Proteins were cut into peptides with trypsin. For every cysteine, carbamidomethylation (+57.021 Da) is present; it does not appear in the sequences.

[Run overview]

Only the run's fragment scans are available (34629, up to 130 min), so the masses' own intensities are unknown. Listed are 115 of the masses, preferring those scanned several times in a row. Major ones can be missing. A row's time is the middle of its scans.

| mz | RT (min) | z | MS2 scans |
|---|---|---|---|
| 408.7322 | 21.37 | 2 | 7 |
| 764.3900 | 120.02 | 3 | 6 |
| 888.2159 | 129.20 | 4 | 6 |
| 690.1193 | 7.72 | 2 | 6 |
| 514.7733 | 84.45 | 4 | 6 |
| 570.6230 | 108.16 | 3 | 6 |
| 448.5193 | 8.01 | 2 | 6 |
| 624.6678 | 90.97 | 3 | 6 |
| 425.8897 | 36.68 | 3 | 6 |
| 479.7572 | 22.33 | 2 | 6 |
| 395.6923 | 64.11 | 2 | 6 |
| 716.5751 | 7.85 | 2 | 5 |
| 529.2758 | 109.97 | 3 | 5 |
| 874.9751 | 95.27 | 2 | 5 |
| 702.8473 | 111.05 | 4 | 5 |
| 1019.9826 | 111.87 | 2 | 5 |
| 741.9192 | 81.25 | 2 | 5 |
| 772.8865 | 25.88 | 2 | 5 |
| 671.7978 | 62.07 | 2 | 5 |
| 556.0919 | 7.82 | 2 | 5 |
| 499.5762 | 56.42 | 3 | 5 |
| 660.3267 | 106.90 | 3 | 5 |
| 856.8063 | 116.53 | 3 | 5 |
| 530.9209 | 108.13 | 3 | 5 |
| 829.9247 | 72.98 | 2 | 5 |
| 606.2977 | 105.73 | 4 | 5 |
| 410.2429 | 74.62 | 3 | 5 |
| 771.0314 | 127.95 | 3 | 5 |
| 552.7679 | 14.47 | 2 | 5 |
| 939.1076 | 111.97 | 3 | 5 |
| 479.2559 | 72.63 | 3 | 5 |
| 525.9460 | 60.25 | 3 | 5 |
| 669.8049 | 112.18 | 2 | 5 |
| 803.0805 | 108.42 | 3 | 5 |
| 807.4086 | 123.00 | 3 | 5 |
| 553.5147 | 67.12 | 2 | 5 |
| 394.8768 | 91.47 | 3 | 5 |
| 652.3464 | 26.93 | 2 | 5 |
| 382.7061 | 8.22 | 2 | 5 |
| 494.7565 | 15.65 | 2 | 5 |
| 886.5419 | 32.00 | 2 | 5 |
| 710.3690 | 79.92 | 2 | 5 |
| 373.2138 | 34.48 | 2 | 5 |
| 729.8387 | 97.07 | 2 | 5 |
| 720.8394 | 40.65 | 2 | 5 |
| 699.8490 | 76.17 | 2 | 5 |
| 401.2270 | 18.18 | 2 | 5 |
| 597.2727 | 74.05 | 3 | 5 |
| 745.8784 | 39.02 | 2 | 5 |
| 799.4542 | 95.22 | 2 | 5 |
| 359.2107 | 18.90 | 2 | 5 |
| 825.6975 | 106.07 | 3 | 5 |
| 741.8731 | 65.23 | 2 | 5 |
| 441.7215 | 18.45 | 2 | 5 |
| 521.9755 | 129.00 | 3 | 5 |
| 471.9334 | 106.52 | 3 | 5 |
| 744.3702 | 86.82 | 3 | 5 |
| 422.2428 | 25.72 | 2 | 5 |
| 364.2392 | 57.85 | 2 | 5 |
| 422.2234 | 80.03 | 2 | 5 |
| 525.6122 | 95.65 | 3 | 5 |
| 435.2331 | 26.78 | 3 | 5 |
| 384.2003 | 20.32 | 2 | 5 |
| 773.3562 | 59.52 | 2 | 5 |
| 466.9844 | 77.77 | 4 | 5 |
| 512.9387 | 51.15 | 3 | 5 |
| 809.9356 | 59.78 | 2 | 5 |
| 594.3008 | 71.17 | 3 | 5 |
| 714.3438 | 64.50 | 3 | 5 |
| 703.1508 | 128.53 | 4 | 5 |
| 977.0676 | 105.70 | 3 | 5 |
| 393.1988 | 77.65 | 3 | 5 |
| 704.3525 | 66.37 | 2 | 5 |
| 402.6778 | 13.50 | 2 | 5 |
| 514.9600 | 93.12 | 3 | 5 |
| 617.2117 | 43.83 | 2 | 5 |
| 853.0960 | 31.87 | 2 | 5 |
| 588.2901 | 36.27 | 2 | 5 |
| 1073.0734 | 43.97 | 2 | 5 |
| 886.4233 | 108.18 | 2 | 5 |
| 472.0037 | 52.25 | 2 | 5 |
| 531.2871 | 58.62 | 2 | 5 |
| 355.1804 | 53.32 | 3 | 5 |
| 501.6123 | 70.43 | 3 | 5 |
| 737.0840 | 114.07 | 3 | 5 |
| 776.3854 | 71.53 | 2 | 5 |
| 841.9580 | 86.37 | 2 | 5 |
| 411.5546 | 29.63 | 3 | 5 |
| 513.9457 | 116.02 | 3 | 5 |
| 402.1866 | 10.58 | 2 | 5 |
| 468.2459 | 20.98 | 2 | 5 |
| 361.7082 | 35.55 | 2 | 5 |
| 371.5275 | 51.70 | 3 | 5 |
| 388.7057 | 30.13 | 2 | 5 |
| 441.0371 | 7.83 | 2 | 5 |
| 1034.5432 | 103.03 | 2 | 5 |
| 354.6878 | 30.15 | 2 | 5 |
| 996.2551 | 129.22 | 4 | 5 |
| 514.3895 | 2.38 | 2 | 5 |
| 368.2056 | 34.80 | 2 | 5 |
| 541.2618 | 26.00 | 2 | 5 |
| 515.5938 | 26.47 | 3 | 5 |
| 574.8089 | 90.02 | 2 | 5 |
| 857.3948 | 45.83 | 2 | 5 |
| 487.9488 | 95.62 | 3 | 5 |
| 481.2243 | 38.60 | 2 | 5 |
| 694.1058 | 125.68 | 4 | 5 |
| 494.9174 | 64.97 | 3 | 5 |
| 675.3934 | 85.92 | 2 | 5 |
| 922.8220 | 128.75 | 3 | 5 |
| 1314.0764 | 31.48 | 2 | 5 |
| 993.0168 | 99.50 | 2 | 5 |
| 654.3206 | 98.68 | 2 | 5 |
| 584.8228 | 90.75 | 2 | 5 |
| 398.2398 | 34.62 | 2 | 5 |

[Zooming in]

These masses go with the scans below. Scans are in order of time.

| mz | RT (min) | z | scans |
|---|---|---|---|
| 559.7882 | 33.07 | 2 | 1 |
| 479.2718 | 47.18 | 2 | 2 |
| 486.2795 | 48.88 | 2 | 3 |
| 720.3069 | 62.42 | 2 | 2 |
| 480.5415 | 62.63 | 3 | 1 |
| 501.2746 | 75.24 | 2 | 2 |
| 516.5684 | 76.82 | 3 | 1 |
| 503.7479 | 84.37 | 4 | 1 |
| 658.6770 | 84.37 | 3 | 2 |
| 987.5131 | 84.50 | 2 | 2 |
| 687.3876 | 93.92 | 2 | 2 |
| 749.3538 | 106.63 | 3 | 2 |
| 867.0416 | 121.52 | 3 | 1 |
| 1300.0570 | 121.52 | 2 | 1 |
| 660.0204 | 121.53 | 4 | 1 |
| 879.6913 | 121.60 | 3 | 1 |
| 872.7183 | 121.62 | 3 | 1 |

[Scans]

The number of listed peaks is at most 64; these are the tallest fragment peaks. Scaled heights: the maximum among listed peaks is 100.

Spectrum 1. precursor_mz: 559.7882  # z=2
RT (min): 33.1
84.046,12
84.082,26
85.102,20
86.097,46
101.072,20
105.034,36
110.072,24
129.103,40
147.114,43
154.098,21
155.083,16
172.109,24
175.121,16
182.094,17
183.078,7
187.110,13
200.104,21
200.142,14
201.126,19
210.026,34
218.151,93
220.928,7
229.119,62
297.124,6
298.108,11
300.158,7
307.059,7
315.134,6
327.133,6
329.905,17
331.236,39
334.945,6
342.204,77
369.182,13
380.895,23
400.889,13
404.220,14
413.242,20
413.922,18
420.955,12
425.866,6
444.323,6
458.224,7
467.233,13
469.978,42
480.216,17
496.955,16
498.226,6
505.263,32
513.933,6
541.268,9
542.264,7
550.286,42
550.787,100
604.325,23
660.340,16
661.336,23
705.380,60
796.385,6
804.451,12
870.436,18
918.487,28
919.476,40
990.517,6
Identified fragments: 147.114 -> y1; 218.151 -> y2; 404.220 -> y4; 505.263 -> y5; 705.380 -> y7; 804.451 -> y8; 919.476 -> y9; 990.517 -> y10; 200.104 -> b2; 315.134 -> b3; 129.103 -> y1-H2O; 200.142 -> y2-H2O; 201.126 -> y2-NH3; 182.094 -> b2-H2O; 183.078 -> b2-NH3; 297.124 -> b3-H2O; 298.108 -> b3-NH3; 498.226 -> b5-NH3; 101.072 -> a1; 172.109 -> a2; 550.787 -> parent-H2O++; 84.046 -> imm. E-H2O; 84.082 -> imm. K-NH3
Match: QADVTVTGEAK, probability 99%

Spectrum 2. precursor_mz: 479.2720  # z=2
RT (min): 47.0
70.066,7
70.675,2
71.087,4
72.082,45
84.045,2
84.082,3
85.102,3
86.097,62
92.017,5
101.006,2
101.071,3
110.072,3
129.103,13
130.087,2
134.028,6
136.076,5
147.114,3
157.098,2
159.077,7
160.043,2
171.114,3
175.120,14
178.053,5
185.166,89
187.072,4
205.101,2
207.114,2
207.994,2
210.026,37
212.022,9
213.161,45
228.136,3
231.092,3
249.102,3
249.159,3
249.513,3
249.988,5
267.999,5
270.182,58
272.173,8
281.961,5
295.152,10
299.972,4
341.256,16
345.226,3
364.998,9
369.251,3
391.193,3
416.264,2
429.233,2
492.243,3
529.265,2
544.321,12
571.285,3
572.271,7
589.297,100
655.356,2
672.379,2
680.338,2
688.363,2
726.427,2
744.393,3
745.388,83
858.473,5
Identified fragments: 175.120 -> y1; 391.193 -> y3; 492.243 -> y4; 589.297 -> y5; 295.152 -> y5++; 688.363 -> y6; 745.388 -> y7; 858.473 -> y8; 213.161 -> b2; 270.182 -> b3; 369.251 -> b4; 571.285 -> y5-H2O; 572.271 -> y5-NH3; 185.166 -> a2; 341.256 -> a4; 129.103 -> GV-CO internal; 157.098 -> GV internal; 171.114 -> IG internal; 70.066 -> imm. P; 72.082 -> imm. V; 84.045 -> imm. E-H2O; 86.097 -> imm. L/I
Match: VIGVPTSER, probability 99%

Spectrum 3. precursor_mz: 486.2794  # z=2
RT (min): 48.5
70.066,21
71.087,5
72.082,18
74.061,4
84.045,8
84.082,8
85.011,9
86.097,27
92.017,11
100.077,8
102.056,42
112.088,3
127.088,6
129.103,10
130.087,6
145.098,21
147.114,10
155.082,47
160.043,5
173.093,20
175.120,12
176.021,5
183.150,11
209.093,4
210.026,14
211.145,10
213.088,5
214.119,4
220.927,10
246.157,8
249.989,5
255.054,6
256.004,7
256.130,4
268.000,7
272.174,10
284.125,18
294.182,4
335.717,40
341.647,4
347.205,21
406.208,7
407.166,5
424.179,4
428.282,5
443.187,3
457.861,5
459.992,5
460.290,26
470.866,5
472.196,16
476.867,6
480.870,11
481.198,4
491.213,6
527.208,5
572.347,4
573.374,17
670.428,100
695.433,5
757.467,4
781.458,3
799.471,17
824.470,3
Identified fragments: 175.120 -> y1; 246.157 -> y2; 347.205 -> y3; 460.290 -> y4; 573.374 -> y5; 670.428 -> y6; 335.717 -> y6++; 799.471 -> y7; 173.093 -> b2; 781.458 -> y7-H2O; 155.082 -> b2-H2O; 284.125 -> b3-H2O; 145.098 -> a2; 183.150 -> PL-CO internal; 211.145 -> PL internal; 70.066 -> imm. P; 74.061 -> imm. T; 84.045 -> imm. E-H2O; 86.097 -> imm. L/I; 102.056 -> imm. E; 112.088 -> imm. R-NH3
Match: ATEPLLTAR, probability 99%

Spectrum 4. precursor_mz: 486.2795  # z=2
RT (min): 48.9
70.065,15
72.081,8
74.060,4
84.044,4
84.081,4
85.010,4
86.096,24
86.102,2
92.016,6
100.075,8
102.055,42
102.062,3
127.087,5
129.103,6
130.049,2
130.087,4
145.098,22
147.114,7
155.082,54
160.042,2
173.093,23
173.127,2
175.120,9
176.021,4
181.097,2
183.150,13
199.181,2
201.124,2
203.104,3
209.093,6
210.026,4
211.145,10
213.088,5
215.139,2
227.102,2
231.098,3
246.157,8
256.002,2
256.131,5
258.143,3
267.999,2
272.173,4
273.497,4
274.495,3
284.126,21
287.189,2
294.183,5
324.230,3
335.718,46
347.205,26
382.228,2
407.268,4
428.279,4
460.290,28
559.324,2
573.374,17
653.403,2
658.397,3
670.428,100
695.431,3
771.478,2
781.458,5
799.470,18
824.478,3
Same precursor as scan 3 and at about the same time. The peaks in common include that scan's y1, y2, y3, y4, y5, y6, y6++ and y7.
Identified fragments: 175.120 -> y1; 246.157 -> y2; 347.205 -> y3; 460.290 -> y4; 573.374 -> y5; 287.189 -> y5++; 670.428 -> y6; 335.718 -> y6++; 799.470 -> y7; 173.093 -> b2; 653.403 -> y6-NH3; 781.458 -> y7-H2O; 155.082 -> b2-H2O; 284.126 -> b3-H2O; 145.098 -> a2; 183.150 -> PL-CO internal; 203.104 -> TE-CO internal; 209.093 -> EP-H2O internal; 211.145 -> PL internal; 213.088 -> TE-H2O internal; 215.139 -> LT internal; 227.102 -> EP internal; 231.098 -> TE internal; 324.230 -> PLL internal; 70.065 -> imm. P; 74.060 -> imm. T; 84.044 -> imm. E-H2O; 86.096 -> imm. L/I; 102.055 -> imm. E
Match: ATEPLLTAR, probability 99%

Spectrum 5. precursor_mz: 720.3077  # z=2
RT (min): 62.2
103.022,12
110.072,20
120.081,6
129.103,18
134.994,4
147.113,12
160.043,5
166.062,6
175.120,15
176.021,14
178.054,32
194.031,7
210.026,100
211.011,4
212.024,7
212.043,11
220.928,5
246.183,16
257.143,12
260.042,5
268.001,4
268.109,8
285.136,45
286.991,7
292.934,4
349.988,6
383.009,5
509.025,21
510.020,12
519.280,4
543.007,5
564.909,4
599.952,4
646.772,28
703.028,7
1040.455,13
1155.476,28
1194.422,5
Identified fragments: 147.113 -> y1; 246.183 -> y2; 519.280 -> y5; 1040.455 -> y10; 1155.476 -> y11; 646.772 -> y12++; 285.136 -> b2; 1194.422 -> b11; 129.103 -> y1-H2O; 257.143 -> a2; 110.072 -> imm. H; 120.081 -> imm. F
Match: FHDGSDFDASDVK, probability 99%

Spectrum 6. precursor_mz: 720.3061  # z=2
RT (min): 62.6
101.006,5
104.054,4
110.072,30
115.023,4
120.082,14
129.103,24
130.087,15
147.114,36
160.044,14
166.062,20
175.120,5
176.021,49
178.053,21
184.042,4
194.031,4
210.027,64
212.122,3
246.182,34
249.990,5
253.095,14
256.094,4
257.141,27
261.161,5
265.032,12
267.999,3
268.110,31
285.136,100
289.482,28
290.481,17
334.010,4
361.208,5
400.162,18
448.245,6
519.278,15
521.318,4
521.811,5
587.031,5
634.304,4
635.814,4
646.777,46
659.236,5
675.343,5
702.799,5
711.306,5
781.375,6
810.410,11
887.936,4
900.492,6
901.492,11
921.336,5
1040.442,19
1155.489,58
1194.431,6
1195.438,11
Same precursor as scan 5 and at about the same time. Shared peaks include that scan's b2, b11, y1, y2, y5, y10, y11 and y12++.
Identified fragments: 147.114 -> y1; 246.182 -> y2; 361.208 -> y3; 448.245 -> y4; 519.278 -> y5; 634.304 -> y6; 781.375 -> y7; 1040.442 -> y10; 1155.489 -> y11; 646.777 -> y12++; 285.136 -> b2; 400.162 -> b3; 659.236 -> b6; 921.336 -> b8; 1194.431 -> b11; 129.103 -> y1-H2O; 130.087 -> y1-NH3; 257.141 -> a2; 711.306 -> parent-H2O++; 253.095 -> HD internal; 110.072 -> imm. H; 120.082 -> imm. F
Match: FHDGSDFDASDVK, probability 99%

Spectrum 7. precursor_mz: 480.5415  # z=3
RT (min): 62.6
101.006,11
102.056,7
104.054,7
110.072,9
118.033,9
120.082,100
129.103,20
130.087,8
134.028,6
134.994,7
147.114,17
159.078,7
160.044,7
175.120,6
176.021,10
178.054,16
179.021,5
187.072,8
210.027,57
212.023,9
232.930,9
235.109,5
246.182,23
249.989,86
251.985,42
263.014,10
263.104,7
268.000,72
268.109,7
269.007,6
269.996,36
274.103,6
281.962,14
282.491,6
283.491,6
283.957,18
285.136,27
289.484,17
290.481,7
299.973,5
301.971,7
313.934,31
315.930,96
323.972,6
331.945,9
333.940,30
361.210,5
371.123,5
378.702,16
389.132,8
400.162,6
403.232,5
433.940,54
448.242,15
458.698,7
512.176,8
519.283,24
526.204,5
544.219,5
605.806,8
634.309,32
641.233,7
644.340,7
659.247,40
The same neutral mass as scan 5, at another charge and at about the same time. Shared peaks include scan 5's b2, y1, y2 and y5.
Identified fragments: 147.114 -> y1; 246.182 -> y2; 361.210 -> y3; 448.242 -> y4; 519.283 -> y5; 634.309 -> y6; 285.136 -> b2; 400.162 -> b3; 544.219 -> b5; 659.247 -> b6; 129.103 -> y1-H2O; 130.087 -> y1-NH3; 526.204 -> b5-H2O; 641.233 -> b6-H2O; 274.103 -> DAS internal; 389.132 -> DASD internal; 110.072 -> imm. H; 120.082 -> imm. F
Match: FHDGSDFDASDVK, probability 99%

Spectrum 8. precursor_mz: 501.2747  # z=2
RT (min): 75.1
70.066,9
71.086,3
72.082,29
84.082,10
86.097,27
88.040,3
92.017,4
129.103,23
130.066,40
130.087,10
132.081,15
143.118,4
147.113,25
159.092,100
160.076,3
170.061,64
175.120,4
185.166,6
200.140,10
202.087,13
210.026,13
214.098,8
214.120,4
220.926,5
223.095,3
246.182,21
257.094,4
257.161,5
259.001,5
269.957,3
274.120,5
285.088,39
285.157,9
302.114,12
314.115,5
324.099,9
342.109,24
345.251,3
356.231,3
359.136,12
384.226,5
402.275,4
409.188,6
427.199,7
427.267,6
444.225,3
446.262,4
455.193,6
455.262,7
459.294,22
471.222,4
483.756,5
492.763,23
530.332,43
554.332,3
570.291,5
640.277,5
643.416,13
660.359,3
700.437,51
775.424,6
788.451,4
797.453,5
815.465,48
Identified fragments: 147.113 -> y1; 246.182 -> y2; 345.251 -> y3; 402.275 -> y4; 459.294 -> y5; 530.332 -> y6; 643.416 -> y7; 700.437 -> y8; 815.465 -> y9; 302.114 -> b2; 359.136 -> b3; 129.103 -> y1-H2O; 130.087 -> y1-NH3; 797.453 -> y9-H2O; 274.120 -> a2; 492.763 -> parent-NH3++; 214.120 -> GGV internal; 285.157 -> AGGV internal; 72.082 -> imm. V; 84.082 -> imm. K-NH3; 86.097 -> imm. L/I; 88.040 -> imm. D; 159.092 -> imm. W
Match: WDGLAGGVVK, probability 99%

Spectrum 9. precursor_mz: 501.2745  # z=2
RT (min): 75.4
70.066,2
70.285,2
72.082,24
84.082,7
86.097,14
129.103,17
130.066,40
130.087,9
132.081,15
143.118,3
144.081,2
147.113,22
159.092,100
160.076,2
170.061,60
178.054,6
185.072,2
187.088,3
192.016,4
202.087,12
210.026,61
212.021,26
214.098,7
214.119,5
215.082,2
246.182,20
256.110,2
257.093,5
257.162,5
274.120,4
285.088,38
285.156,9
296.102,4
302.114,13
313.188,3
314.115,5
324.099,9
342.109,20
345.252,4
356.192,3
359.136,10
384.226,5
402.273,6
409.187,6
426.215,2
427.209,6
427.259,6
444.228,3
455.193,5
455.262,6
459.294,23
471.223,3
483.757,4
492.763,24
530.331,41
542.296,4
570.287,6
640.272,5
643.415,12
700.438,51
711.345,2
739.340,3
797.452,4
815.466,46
The same precursor as scan 8 and at about the same time. Shared peaks include that scan's y2, y3, y4, y5, y6, y7, y8 and y9.
Identified fragments: 147.113 -> y1; 246.182 -> y2; 345.252 -> y3; 402.273 -> y4; 459.294 -> y5; 530.331 -> y6; 643.415 -> y7; 700.438 -> y8; 815.466 -> y9; 302.114 -> b2; 359.136 -> b3; 129.103 -> y1-H2O; 130.087 -> y1-NH3; 797.452 -> y9-H2O; 274.120 -> a2; 492.763 -> parent-NH3++; 214.119 -> GGV internal; 285.156 -> AGGV internal; 313.188 -> GGVV internal; 72.082 -> imm. V; 84.082 -> imm. K-NH3; 86.097 -> imm. L/I; 159.092 -> imm. W
Match: WDGLAGGVVK, probability 99%

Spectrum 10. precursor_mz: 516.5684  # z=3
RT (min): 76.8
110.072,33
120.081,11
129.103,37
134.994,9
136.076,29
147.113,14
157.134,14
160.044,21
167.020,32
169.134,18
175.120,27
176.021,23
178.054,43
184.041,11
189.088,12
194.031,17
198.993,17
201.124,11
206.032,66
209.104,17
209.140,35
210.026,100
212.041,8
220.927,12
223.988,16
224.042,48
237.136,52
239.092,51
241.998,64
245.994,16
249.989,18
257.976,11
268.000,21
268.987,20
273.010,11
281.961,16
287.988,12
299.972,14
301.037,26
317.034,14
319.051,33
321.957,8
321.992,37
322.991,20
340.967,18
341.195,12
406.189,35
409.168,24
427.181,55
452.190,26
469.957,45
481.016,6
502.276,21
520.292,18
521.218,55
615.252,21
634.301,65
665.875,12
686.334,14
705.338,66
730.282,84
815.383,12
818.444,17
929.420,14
Identified fragments: 175.120 -> y1; 406.189 -> y3; 521.218 -> y4; 634.301 -> y5; 705.338 -> y6; 209.104 -> b2; 452.190 -> b5; 615.252 -> b6; 730.282 -> b7; 110.072 -> imm. H; 136.076 -> imm. Y
Match: HADAGYDIALDCAR, probability 99%

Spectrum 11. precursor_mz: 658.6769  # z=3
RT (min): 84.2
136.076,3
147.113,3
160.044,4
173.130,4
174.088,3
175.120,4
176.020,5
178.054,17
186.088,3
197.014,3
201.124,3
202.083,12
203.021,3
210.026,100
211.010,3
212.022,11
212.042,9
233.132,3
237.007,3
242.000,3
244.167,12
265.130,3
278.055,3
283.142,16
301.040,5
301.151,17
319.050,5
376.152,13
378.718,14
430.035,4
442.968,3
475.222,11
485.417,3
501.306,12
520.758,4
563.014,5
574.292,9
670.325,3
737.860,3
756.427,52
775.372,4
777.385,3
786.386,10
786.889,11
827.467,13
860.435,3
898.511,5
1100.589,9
Identified fragments: 147.113 -> y1; 501.306 -> y5; 756.427 -> y8; 378.718 -> y8++; 827.467 -> y9; 898.511 -> y10; 1100.589 -> y12; 202.083 -> b2; 301.151 -> b3; 775.372 -> b7; 283.142 -> b3-H2O; 174.088 -> a2; 376.152 -> PYD internal; 475.222 -> VPYD internal; 574.292 -> PYDVV internal; 136.076 -> imm. Y
Match: NSVPYDVVTTAAPGTPASVK, probability 90%

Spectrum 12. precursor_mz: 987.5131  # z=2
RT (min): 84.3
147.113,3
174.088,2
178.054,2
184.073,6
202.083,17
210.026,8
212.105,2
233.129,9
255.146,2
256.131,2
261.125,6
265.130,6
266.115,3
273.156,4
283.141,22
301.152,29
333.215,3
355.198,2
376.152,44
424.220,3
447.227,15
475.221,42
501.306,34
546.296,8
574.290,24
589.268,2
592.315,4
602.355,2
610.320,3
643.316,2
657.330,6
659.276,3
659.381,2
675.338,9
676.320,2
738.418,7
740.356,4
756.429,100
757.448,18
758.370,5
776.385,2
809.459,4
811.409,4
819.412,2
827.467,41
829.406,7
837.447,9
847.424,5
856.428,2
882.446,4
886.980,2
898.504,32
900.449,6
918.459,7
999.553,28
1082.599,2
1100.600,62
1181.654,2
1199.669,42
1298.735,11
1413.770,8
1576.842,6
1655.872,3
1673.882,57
Same neutral mass as scan 11, at another charge and at about the same time. The peaks in common include that scan's b2, b3, y1, y5, y8, y9, y10 and y12.
Identified fragments: 147.113 -> y1; 333.215 -> y3; 501.306 -> y5; 602.355 -> y6; 659.381 -> y7; 756.429 -> y8; 827.467 -> y9; 898.504 -> y10; 999.553 -> y11; 1100.600 -> y12; 1199.669 -> y13; 1298.735 -> y14; 1413.770 -> y15; 1576.842 -> y16; 1673.882 -> y17; 837.447 -> y17++; 886.980 -> y18++; 202.083 -> b2; 301.152 -> b3; 738.418 -> y8-H2O; 809.459 -> y9-H2O; 1082.599 -> y12-H2O; 1181.654 -> y13-H2O; 1655.872 -> y17-H2O; 184.073 -> b2-H2O; 283.141 -> b3-H2O; 659.276 -> b6-NH3; 856.428 -> b8-H2O; 174.088 -> a2; 273.156 -> a3; 233.129 -> PY-CO internal; 256.131 -> PGT internal; 261.125 -> PY internal; 355.198 -> PASV internal; 376.152 -> PYD internal; 424.220 -> PGTPA internal; 447.227 -> SVPY internal; 475.221 -> VPYD internal; 574.290 -> PYDVV internal; 675.338 -> PYDVVT internal
Match: NSVPYDVVTTAAPGTPASVK, probability 99%

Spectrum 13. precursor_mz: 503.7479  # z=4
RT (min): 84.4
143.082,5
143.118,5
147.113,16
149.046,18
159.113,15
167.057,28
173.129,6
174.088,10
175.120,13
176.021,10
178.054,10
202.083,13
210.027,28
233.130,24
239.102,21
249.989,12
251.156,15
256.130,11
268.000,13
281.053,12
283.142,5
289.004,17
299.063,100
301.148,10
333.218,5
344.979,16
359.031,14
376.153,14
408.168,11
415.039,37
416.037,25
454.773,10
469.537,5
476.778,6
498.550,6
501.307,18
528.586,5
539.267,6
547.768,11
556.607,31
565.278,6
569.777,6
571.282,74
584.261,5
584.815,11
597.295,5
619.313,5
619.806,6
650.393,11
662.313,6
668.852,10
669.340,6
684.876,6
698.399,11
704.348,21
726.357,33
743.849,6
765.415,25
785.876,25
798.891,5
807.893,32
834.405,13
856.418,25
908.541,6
Identified fragments: no assignments
Match: no reliable match

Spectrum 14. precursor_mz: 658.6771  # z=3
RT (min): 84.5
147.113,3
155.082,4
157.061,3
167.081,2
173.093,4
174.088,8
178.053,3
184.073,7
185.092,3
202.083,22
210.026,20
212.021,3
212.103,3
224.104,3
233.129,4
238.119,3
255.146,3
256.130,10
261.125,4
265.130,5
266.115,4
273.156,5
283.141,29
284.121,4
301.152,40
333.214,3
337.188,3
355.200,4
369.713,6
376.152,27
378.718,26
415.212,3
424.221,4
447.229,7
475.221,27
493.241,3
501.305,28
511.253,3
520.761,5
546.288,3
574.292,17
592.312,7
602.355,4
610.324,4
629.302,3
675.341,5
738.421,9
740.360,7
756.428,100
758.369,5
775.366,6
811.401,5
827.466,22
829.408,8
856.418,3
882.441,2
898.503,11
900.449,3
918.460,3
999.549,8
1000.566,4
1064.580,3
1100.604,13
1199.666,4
Same precursor as scan 11 and at about the same time. Shared peaks include scan 11's b7, y1, y5, y8, y8++, y9, y10 and y12.
Identified fragments: 147.113 -> y1; 333.214 -> y3; 501.305 -> y5; 602.355 -> y6; 756.428 -> y8; 378.718 -> y8++; 827.466 -> y9; 898.503 -> y10; 999.549 -> y11; 1100.604 -> y12; 1199.666 -> y13; 202.083 -> b2; 301.152 -> b3; 775.366 -> b7; 738.421 -> y8-H2O; 369.713 -> y8-H2O++; 184.073 -> b2-H2O; 283.141 -> b3-H2O; 856.418 -> b8-H2O; 174.088 -> a2; 273.156 -> a3; 155.082 -> PG internal; 173.093 -> TA internal; 233.129 -> PY-CO internal; 238.119 -> PGT-H2O internal; 256.130 -> PGT internal; 261.125 -> PY internal; 355.200 -> PASV internal; 376.152 -> PYD internal; 424.221 -> PGTPA internal; 447.229 -> SVPY internal; 475.221 -> VPYD internal; 511.253 -> PGTPAS internal; 574.292 -> PYDVV internal; 675.341 -> PYDVVT internal
Match: NSVPYDVVTTAAPGTPASVK, probability 99%

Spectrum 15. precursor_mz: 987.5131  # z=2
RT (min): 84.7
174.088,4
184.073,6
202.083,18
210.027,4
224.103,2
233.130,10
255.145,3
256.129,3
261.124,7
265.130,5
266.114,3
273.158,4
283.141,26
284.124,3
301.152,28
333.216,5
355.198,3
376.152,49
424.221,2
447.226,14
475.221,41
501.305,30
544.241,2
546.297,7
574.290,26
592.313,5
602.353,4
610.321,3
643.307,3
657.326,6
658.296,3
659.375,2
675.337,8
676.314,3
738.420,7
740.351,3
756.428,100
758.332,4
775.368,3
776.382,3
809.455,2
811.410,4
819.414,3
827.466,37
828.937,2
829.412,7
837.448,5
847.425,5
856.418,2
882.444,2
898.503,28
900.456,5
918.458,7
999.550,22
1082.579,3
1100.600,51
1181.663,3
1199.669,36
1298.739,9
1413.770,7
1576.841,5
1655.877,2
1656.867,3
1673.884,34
The same precursor as scan 12 and at about the same time. The peaks in common include scan 12's y11, y12, y13, y14, y15, y16, y17 and y17++.
Identified fragments: 333.216 -> y3; 501.305 -> y5; 602.353 -> y6; 659.375 -> y7; 756.428 -> y8; 827.466 -> y9; 898.503 -> y10; 999.550 -> y11; 1100.600 -> y12; 1199.669 -> y13; 1298.739 -> y14; 1413.770 -> y15; 1576.841 -> y16; 1673.884 -> y17; 837.448 -> y17++; 202.083 -> b2; 301.152 -> b3; 775.368 -> b7; 738.420 -> y8-H2O; 809.455 -> y9-H2O; 1181.663 -> y13-H2O; 1655.877 -> y17-H2O; 1656.867 -> y17-NH3; 828.937 -> y17-NH3++; 184.073 -> b2-H2O; 283.141 -> b3-H2O; 284.124 -> b3-NH3; 544.241 -> b5-NH3; 758.332 -> b7-NH3; 856.418 -> b8-H2O; 174.088 -> a2; 273.158 -> a3; 233.130 -> PY-CO internal; 256.129 -> PGT internal; 261.124 -> PY internal; 355.198 -> PASV internal; 376.152 -> PYD internal; 424.221 -> PGTPA internal; 447.226 -> SVPY internal; 475.221 -> VPYD internal; 574.290 -> PYDVV internal; 675.337 -> PYDVVT internal
Match: NSVPYDVVTTAAPGTPASVK, probability 99%

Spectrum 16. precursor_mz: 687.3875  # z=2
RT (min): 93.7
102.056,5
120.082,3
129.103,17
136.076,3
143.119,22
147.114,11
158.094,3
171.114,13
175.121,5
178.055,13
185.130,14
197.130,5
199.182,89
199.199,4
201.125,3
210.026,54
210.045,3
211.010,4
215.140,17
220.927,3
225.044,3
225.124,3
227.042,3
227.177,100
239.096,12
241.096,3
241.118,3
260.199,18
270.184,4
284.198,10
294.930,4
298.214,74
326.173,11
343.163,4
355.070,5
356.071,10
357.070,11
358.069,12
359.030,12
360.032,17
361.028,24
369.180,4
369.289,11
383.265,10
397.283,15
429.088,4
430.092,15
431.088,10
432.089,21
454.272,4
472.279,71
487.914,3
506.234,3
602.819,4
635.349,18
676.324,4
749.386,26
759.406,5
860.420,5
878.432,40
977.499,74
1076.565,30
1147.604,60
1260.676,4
Identified fragments: 147.114 -> y1; 260.199 -> y2; 472.279 -> y4; 635.349 -> y5; 749.386 -> y6; 878.432 -> y7; 977.499 -> y8; 1076.565 -> y9; 1147.604 -> y10; 227.177 -> b2; 298.214 -> b3; 397.283 -> b4; 129.103 -> y1-H2O; 454.272 -> y4-H2O; 860.420 -> y7-H2O; 199.182 -> a2; 369.289 -> a4; 143.119 -> AV-CO internal; 171.114 -> AV internal; 185.130 -> LA internal; 270.184 -> AVV internal; 284.198 -> LAV internal; 326.173 -> PDL internal; 343.163 -> VEN internal; 383.265 -> LAVV internal; 102.056 -> imm. E; 136.076 -> imm. Y
Match: LLAVVENYPDLK, probability 99%

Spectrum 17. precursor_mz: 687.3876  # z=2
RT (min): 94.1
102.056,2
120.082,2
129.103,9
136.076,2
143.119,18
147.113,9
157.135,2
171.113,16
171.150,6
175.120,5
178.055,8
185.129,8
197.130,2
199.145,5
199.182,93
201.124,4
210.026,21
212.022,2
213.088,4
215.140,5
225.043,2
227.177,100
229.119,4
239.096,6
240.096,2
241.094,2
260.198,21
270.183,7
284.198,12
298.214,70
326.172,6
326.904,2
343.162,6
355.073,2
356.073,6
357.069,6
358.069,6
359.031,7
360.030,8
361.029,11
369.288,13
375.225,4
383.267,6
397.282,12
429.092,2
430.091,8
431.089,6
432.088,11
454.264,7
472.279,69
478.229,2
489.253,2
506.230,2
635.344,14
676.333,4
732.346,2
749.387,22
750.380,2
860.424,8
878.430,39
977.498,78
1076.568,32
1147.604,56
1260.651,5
Same precursor as scan 16 and at about the same time. Recurring here: that scan's y2, y4, y5, y6, y7, y8, y9 and y10.
Identified fragments: 147.113 -> y1; 260.198 -> y2; 375.225 -> y3; 472.279 -> y4; 635.344 -> y5; 749.387 -> y6; 878.430 -> y7; 977.498 -> y8; 489.253 -> y8++; 1076.568 -> y9; 1147.604 -> y10; 227.177 -> b2; 298.214 -> b3; 397.282 -> b4; 129.103 -> y1-H2O; 454.264 -> y4-H2O; 860.424 -> y7-H2O; 199.182 -> a2; 369.288 -> a4; 143.119 -> AV-CO internal; 157.135 -> LA-CO internal; 171.113 -> AV internal; 171.150 -> VV-CO internal; 185.129 -> LA internal; 199.145 -> VV internal; 201.124 -> VE-CO internal; 213.088 -> PD internal; 229.119 -> VE internal; 270.183 -> AVV internal; 284.198 -> LAV internal; 326.172 -> PDL internal; 343.162 -> VEN internal; 383.267 -> LAVV internal; 506.230 -> VENY internal; 102.056 -> imm. E; 136.076 -> imm. Y
Match: LLAVVENYPDLK, probability 99%

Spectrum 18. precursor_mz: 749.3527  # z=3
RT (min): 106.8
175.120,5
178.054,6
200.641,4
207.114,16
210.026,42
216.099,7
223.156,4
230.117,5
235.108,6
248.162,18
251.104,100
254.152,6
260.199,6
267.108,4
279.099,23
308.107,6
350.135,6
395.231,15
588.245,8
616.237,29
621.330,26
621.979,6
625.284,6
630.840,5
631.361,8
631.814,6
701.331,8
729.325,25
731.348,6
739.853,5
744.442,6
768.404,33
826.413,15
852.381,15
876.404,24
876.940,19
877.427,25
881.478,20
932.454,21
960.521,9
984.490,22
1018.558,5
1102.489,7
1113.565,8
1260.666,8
Identified fragments: 260.199 -> y2; 631.361 -> y5; 744.442 -> y6; 960.521 -> y8; 1260.666 -> y11; 630.840 -> y11++; 826.413 -> y14++; 876.940 -> y15++; 984.490 -> y17++; 279.099 -> b2; 932.454 -> y16-NH3++; 251.104 -> a2
Match: DYSQTDFEN(deam)GKSEIEIELK, probability 85%

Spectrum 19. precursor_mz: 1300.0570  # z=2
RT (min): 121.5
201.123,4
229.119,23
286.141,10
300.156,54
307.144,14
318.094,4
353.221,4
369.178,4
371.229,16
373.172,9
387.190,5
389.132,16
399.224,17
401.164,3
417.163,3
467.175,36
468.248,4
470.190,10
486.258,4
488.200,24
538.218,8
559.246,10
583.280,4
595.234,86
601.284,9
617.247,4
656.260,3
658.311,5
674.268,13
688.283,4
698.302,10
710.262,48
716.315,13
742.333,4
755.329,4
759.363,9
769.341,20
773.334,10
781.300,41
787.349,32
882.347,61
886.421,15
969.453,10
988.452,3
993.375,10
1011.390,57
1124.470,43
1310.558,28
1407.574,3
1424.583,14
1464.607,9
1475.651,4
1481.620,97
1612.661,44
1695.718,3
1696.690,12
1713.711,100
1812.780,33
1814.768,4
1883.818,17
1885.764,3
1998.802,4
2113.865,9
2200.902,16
Identified fragments: 307.144 -> y2; 467.175 -> y3; 538.218 -> y4; 595.234 -> y5; 710.262 -> y6; 781.300 -> y7; 882.347 -> y8; 1011.390 -> y9; 1124.470 -> y10; 1310.558 -> y11; 1481.620 -> y13; 1612.661 -> y14; 1713.711 -> y15; 1812.780 -> y16; 1883.818 -> y17; 2113.865 -> y19; 2200.902 -> y20; 229.119 -> b2; 300.156 -> b3; 399.224 -> b4; 486.258 -> b5; 601.284 -> b6; 716.315 -> b7; 787.349 -> b8; 886.421 -> b9; 1475.651 -> b14; 993.375 -> y9-H2O; 1407.574 -> y12-NH3; 1464.607 -> y13-NH3; 1696.690 -> y15-NH3; 468.248 -> b5-H2O; 583.280 -> b6-H2O; 698.302 -> b7-H2O; 769.341 -> b8-H2O; 969.453 -> b10-H2O; 201.123 -> a2; 371.229 -> a4; 286.141 -> DAV internal; 318.094 -> SDD internal; 373.172 -> DAVS internal; 387.190 -> DAVT internal; 389.132 -> SDDA internal; 417.163 -> VSDD internal
Match: LDAVSDDAVTMGNWLETADGACCK, probability 99%

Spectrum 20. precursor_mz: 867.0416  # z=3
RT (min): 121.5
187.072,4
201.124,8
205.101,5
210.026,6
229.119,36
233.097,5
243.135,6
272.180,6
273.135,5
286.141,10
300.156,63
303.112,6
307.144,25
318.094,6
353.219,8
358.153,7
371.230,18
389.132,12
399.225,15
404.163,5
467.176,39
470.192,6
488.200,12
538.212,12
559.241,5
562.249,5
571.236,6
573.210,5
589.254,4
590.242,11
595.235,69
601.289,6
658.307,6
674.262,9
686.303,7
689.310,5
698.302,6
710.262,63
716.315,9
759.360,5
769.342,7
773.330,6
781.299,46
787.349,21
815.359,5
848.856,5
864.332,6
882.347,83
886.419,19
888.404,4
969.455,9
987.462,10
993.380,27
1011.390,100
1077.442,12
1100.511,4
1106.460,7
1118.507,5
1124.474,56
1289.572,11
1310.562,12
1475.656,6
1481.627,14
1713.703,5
Same neutral mass as scan 19, at another charge and at about the same time. Shared peaks include scan 19's y6, y7, y8, y9, y10, y11, y13 and y15.
Identified fragments: 307.144 -> y2; 467.176 -> y3; 538.212 -> y4; 595.235 -> y5; 710.262 -> y6; 781.299 -> y7; 882.347 -> y8; 1011.390 -> y9; 1124.474 -> y10; 1310.562 -> y11; 1481.627 -> y13; 1713.703 -> y15; 229.119 -> b2; 300.156 -> b3; 399.225 -> b4; 601.289 -> b6; 716.315 -> b7; 787.349 -> b8; 886.419 -> b9; 987.462 -> b10; 1118.507 -> b11; 1289.572 -> b13; 1475.656 -> b14; 864.332 -> y8-H2O; 993.380 -> y9-H2O; 1106.460 -> y10-H2O; 698.302 -> b7-H2O; 769.342 -> b8-H2O; 969.455 -> b10-H2O; 201.124 -> a2; 371.230 -> a4; 187.072 -> DA internal; 205.101 -> TM-CO internal; 233.097 -> TM internal; 243.135 -> LE internal; 286.141 -> DAV internal; 303.112 -> MGN internal; 318.094 -> SDD internal; 358.153 -> GNW internal; 389.132 -> SDDA internal; 404.163 -> TMGN internal
Match: LDAVSDDAVTMGNWLETADGACCK, probability 99%

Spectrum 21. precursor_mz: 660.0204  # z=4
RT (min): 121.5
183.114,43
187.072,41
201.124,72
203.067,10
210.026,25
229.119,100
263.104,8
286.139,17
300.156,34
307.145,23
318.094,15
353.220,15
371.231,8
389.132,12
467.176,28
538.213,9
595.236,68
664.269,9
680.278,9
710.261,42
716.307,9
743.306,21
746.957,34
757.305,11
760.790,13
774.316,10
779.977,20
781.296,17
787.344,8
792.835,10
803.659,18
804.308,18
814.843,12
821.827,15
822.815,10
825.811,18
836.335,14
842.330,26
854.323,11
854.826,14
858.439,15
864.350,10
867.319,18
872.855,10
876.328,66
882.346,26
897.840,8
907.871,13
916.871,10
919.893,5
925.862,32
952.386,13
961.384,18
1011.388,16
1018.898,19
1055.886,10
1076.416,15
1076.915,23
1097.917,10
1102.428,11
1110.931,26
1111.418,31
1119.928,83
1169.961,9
Against scan 20, the neutral mass is about 37.95 Da heavier. Recurring here: that scan's b8, y2, y3, y4, y5, y6, y7 and y8.
Identified fragments: 307.145 -> y2; 467.176 -> y3; 538.213 -> y4; 595.236 -> y5; 710.261 -> y6; 781.296 -> y7; 882.346 -> y8; 825.811 -> y14++; 876.328 -> y15++; 925.862 -> y16++; 961.384 -> y17++; 1018.898 -> y18++; 1076.416 -> y19++; 1119.928 -> y20++; 229.119 -> b2; 300.156 -> b3; 716.307 -> b7; 787.344 -> b8; 867.319 -> y15-H2O++; 952.386 -> y17-H2O++; 1110.931 -> y20-H2O++; 1111.418 -> y20-NH3++; 201.124 -> a2; 187.072 -> DA internal; 203.067 -> SD internal; 286.139 -> DAV internal; 318.094 -> SDD internal; 389.132 -> SDDA internal; 1076.915 -> y19++ isotope
Match: LDAVSDDAVTMGNWLETADGACCK, carrying a calcium ion in place of two protons (+37.947 Da) at an undetermined site, probability 90%

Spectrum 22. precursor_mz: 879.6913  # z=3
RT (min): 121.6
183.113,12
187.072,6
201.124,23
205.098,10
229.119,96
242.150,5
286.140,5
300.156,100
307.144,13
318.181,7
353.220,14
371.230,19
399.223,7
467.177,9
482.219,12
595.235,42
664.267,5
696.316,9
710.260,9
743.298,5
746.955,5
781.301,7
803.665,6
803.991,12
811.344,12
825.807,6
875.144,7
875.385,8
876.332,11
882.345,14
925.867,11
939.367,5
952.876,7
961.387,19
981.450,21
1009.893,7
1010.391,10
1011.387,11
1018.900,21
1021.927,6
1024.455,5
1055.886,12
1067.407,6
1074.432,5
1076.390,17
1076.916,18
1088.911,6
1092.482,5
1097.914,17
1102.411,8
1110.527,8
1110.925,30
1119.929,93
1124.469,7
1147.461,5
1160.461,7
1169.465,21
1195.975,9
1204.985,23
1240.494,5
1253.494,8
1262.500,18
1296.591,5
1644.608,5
The same neutral mass and time as scan 21, whose y7, y8, y14++, y15++, y16++, y17++, y18++ and y20++ are here too. So it is probably the same peptide, though this scan can't settle it alone.
Identified fragments: no assignments
Match: unassigned

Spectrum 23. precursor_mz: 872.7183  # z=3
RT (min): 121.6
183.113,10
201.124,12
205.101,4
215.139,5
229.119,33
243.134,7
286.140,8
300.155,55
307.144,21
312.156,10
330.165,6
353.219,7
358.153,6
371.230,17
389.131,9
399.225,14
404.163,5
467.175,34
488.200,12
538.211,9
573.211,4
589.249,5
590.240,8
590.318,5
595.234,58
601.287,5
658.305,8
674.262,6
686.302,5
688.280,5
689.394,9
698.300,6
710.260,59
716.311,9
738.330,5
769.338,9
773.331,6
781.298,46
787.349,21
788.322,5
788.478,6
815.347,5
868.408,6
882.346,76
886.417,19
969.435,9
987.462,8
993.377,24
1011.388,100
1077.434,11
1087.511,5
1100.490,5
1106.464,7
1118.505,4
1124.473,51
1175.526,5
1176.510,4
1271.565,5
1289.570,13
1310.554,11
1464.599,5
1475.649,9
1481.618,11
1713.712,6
Identified fragments: 307.144 -> y2; 467.175 -> y3; 538.211 -> y4; 595.234 -> y5; 710.260 -> y6; 781.298 -> y7; 882.346 -> y8; 1011.388 -> y9; 1124.473 -> y10; 1310.554 -> y11; 1481.618 -> y13; 229.119 -> b2; 300.155 -> b3; 399.225 -> b4; 601.287 -> b6; 716.311 -> b7; 787.349 -> b8; 886.417 -> b9; 987.462 -> b10; 993.377 -> y9-H2O; 1106.464 -> y10-H2O; 1464.599 -> y13-NH3; 698.300 -> b7-H2O; 769.338 -> b8-H2O; 868.408 -> b9-H2O; 201.124 -> a2; 371.230 -> a4; 215.139 -> LE-CO internal; 243.134 -> LE internal; 286.140 -> DAV internal; 358.153 -> GNW internal; 389.131 -> SDDA internal
Match: LDAVSDDAVTM(ox)GNWLETADGACCK selected as M+1, probability 80% or LDAVSDDAVTMGNW(ox)LETADGACCK selected as M+1, probability 10%
The doubt is over which residue is modified.

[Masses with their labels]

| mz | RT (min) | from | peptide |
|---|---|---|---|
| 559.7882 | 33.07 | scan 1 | QADVTVTGEAK |
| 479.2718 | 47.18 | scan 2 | VIGVPTSER |
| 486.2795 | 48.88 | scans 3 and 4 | ATEPLLTAR |
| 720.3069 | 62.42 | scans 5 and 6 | FHDGSDFDASDVK |
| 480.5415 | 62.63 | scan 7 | FHDGSDFDASDVK |
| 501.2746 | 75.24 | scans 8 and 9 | WDGLAGGVVK |
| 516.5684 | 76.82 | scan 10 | HADAGYDIALDCAR |
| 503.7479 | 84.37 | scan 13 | unassigned |
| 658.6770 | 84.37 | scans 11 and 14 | NSVPYDVVTTAAPGTPASVK |
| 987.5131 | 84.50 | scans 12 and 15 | NSVPYDVVTTAAPGTPASVK |
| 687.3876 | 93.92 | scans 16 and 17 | LLAVVENYPDLK |
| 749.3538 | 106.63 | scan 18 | DYSQTDFEN(deam)GKSEIEIELK |
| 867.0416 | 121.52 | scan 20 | LDAVSDDAVTMGNWLETADGACCK |
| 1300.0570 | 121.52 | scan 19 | LDAVSDDAVTMGNWLETADGACCK |
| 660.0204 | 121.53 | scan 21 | LDAVSDDAVTMGNWLETADGACCK + a calcium ion in place of two protons (+37.947 Da) (site open) |
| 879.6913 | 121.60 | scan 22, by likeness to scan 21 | LDAVSDDAVTMGNWLETADGACCK and a calcium ion in place of two protons (+37.947 Da), position not fixed by the fragments |
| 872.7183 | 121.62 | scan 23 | LDAVSDDAVTM(ox)GNWLETADGACCK selected as M+1 (site uncertain) |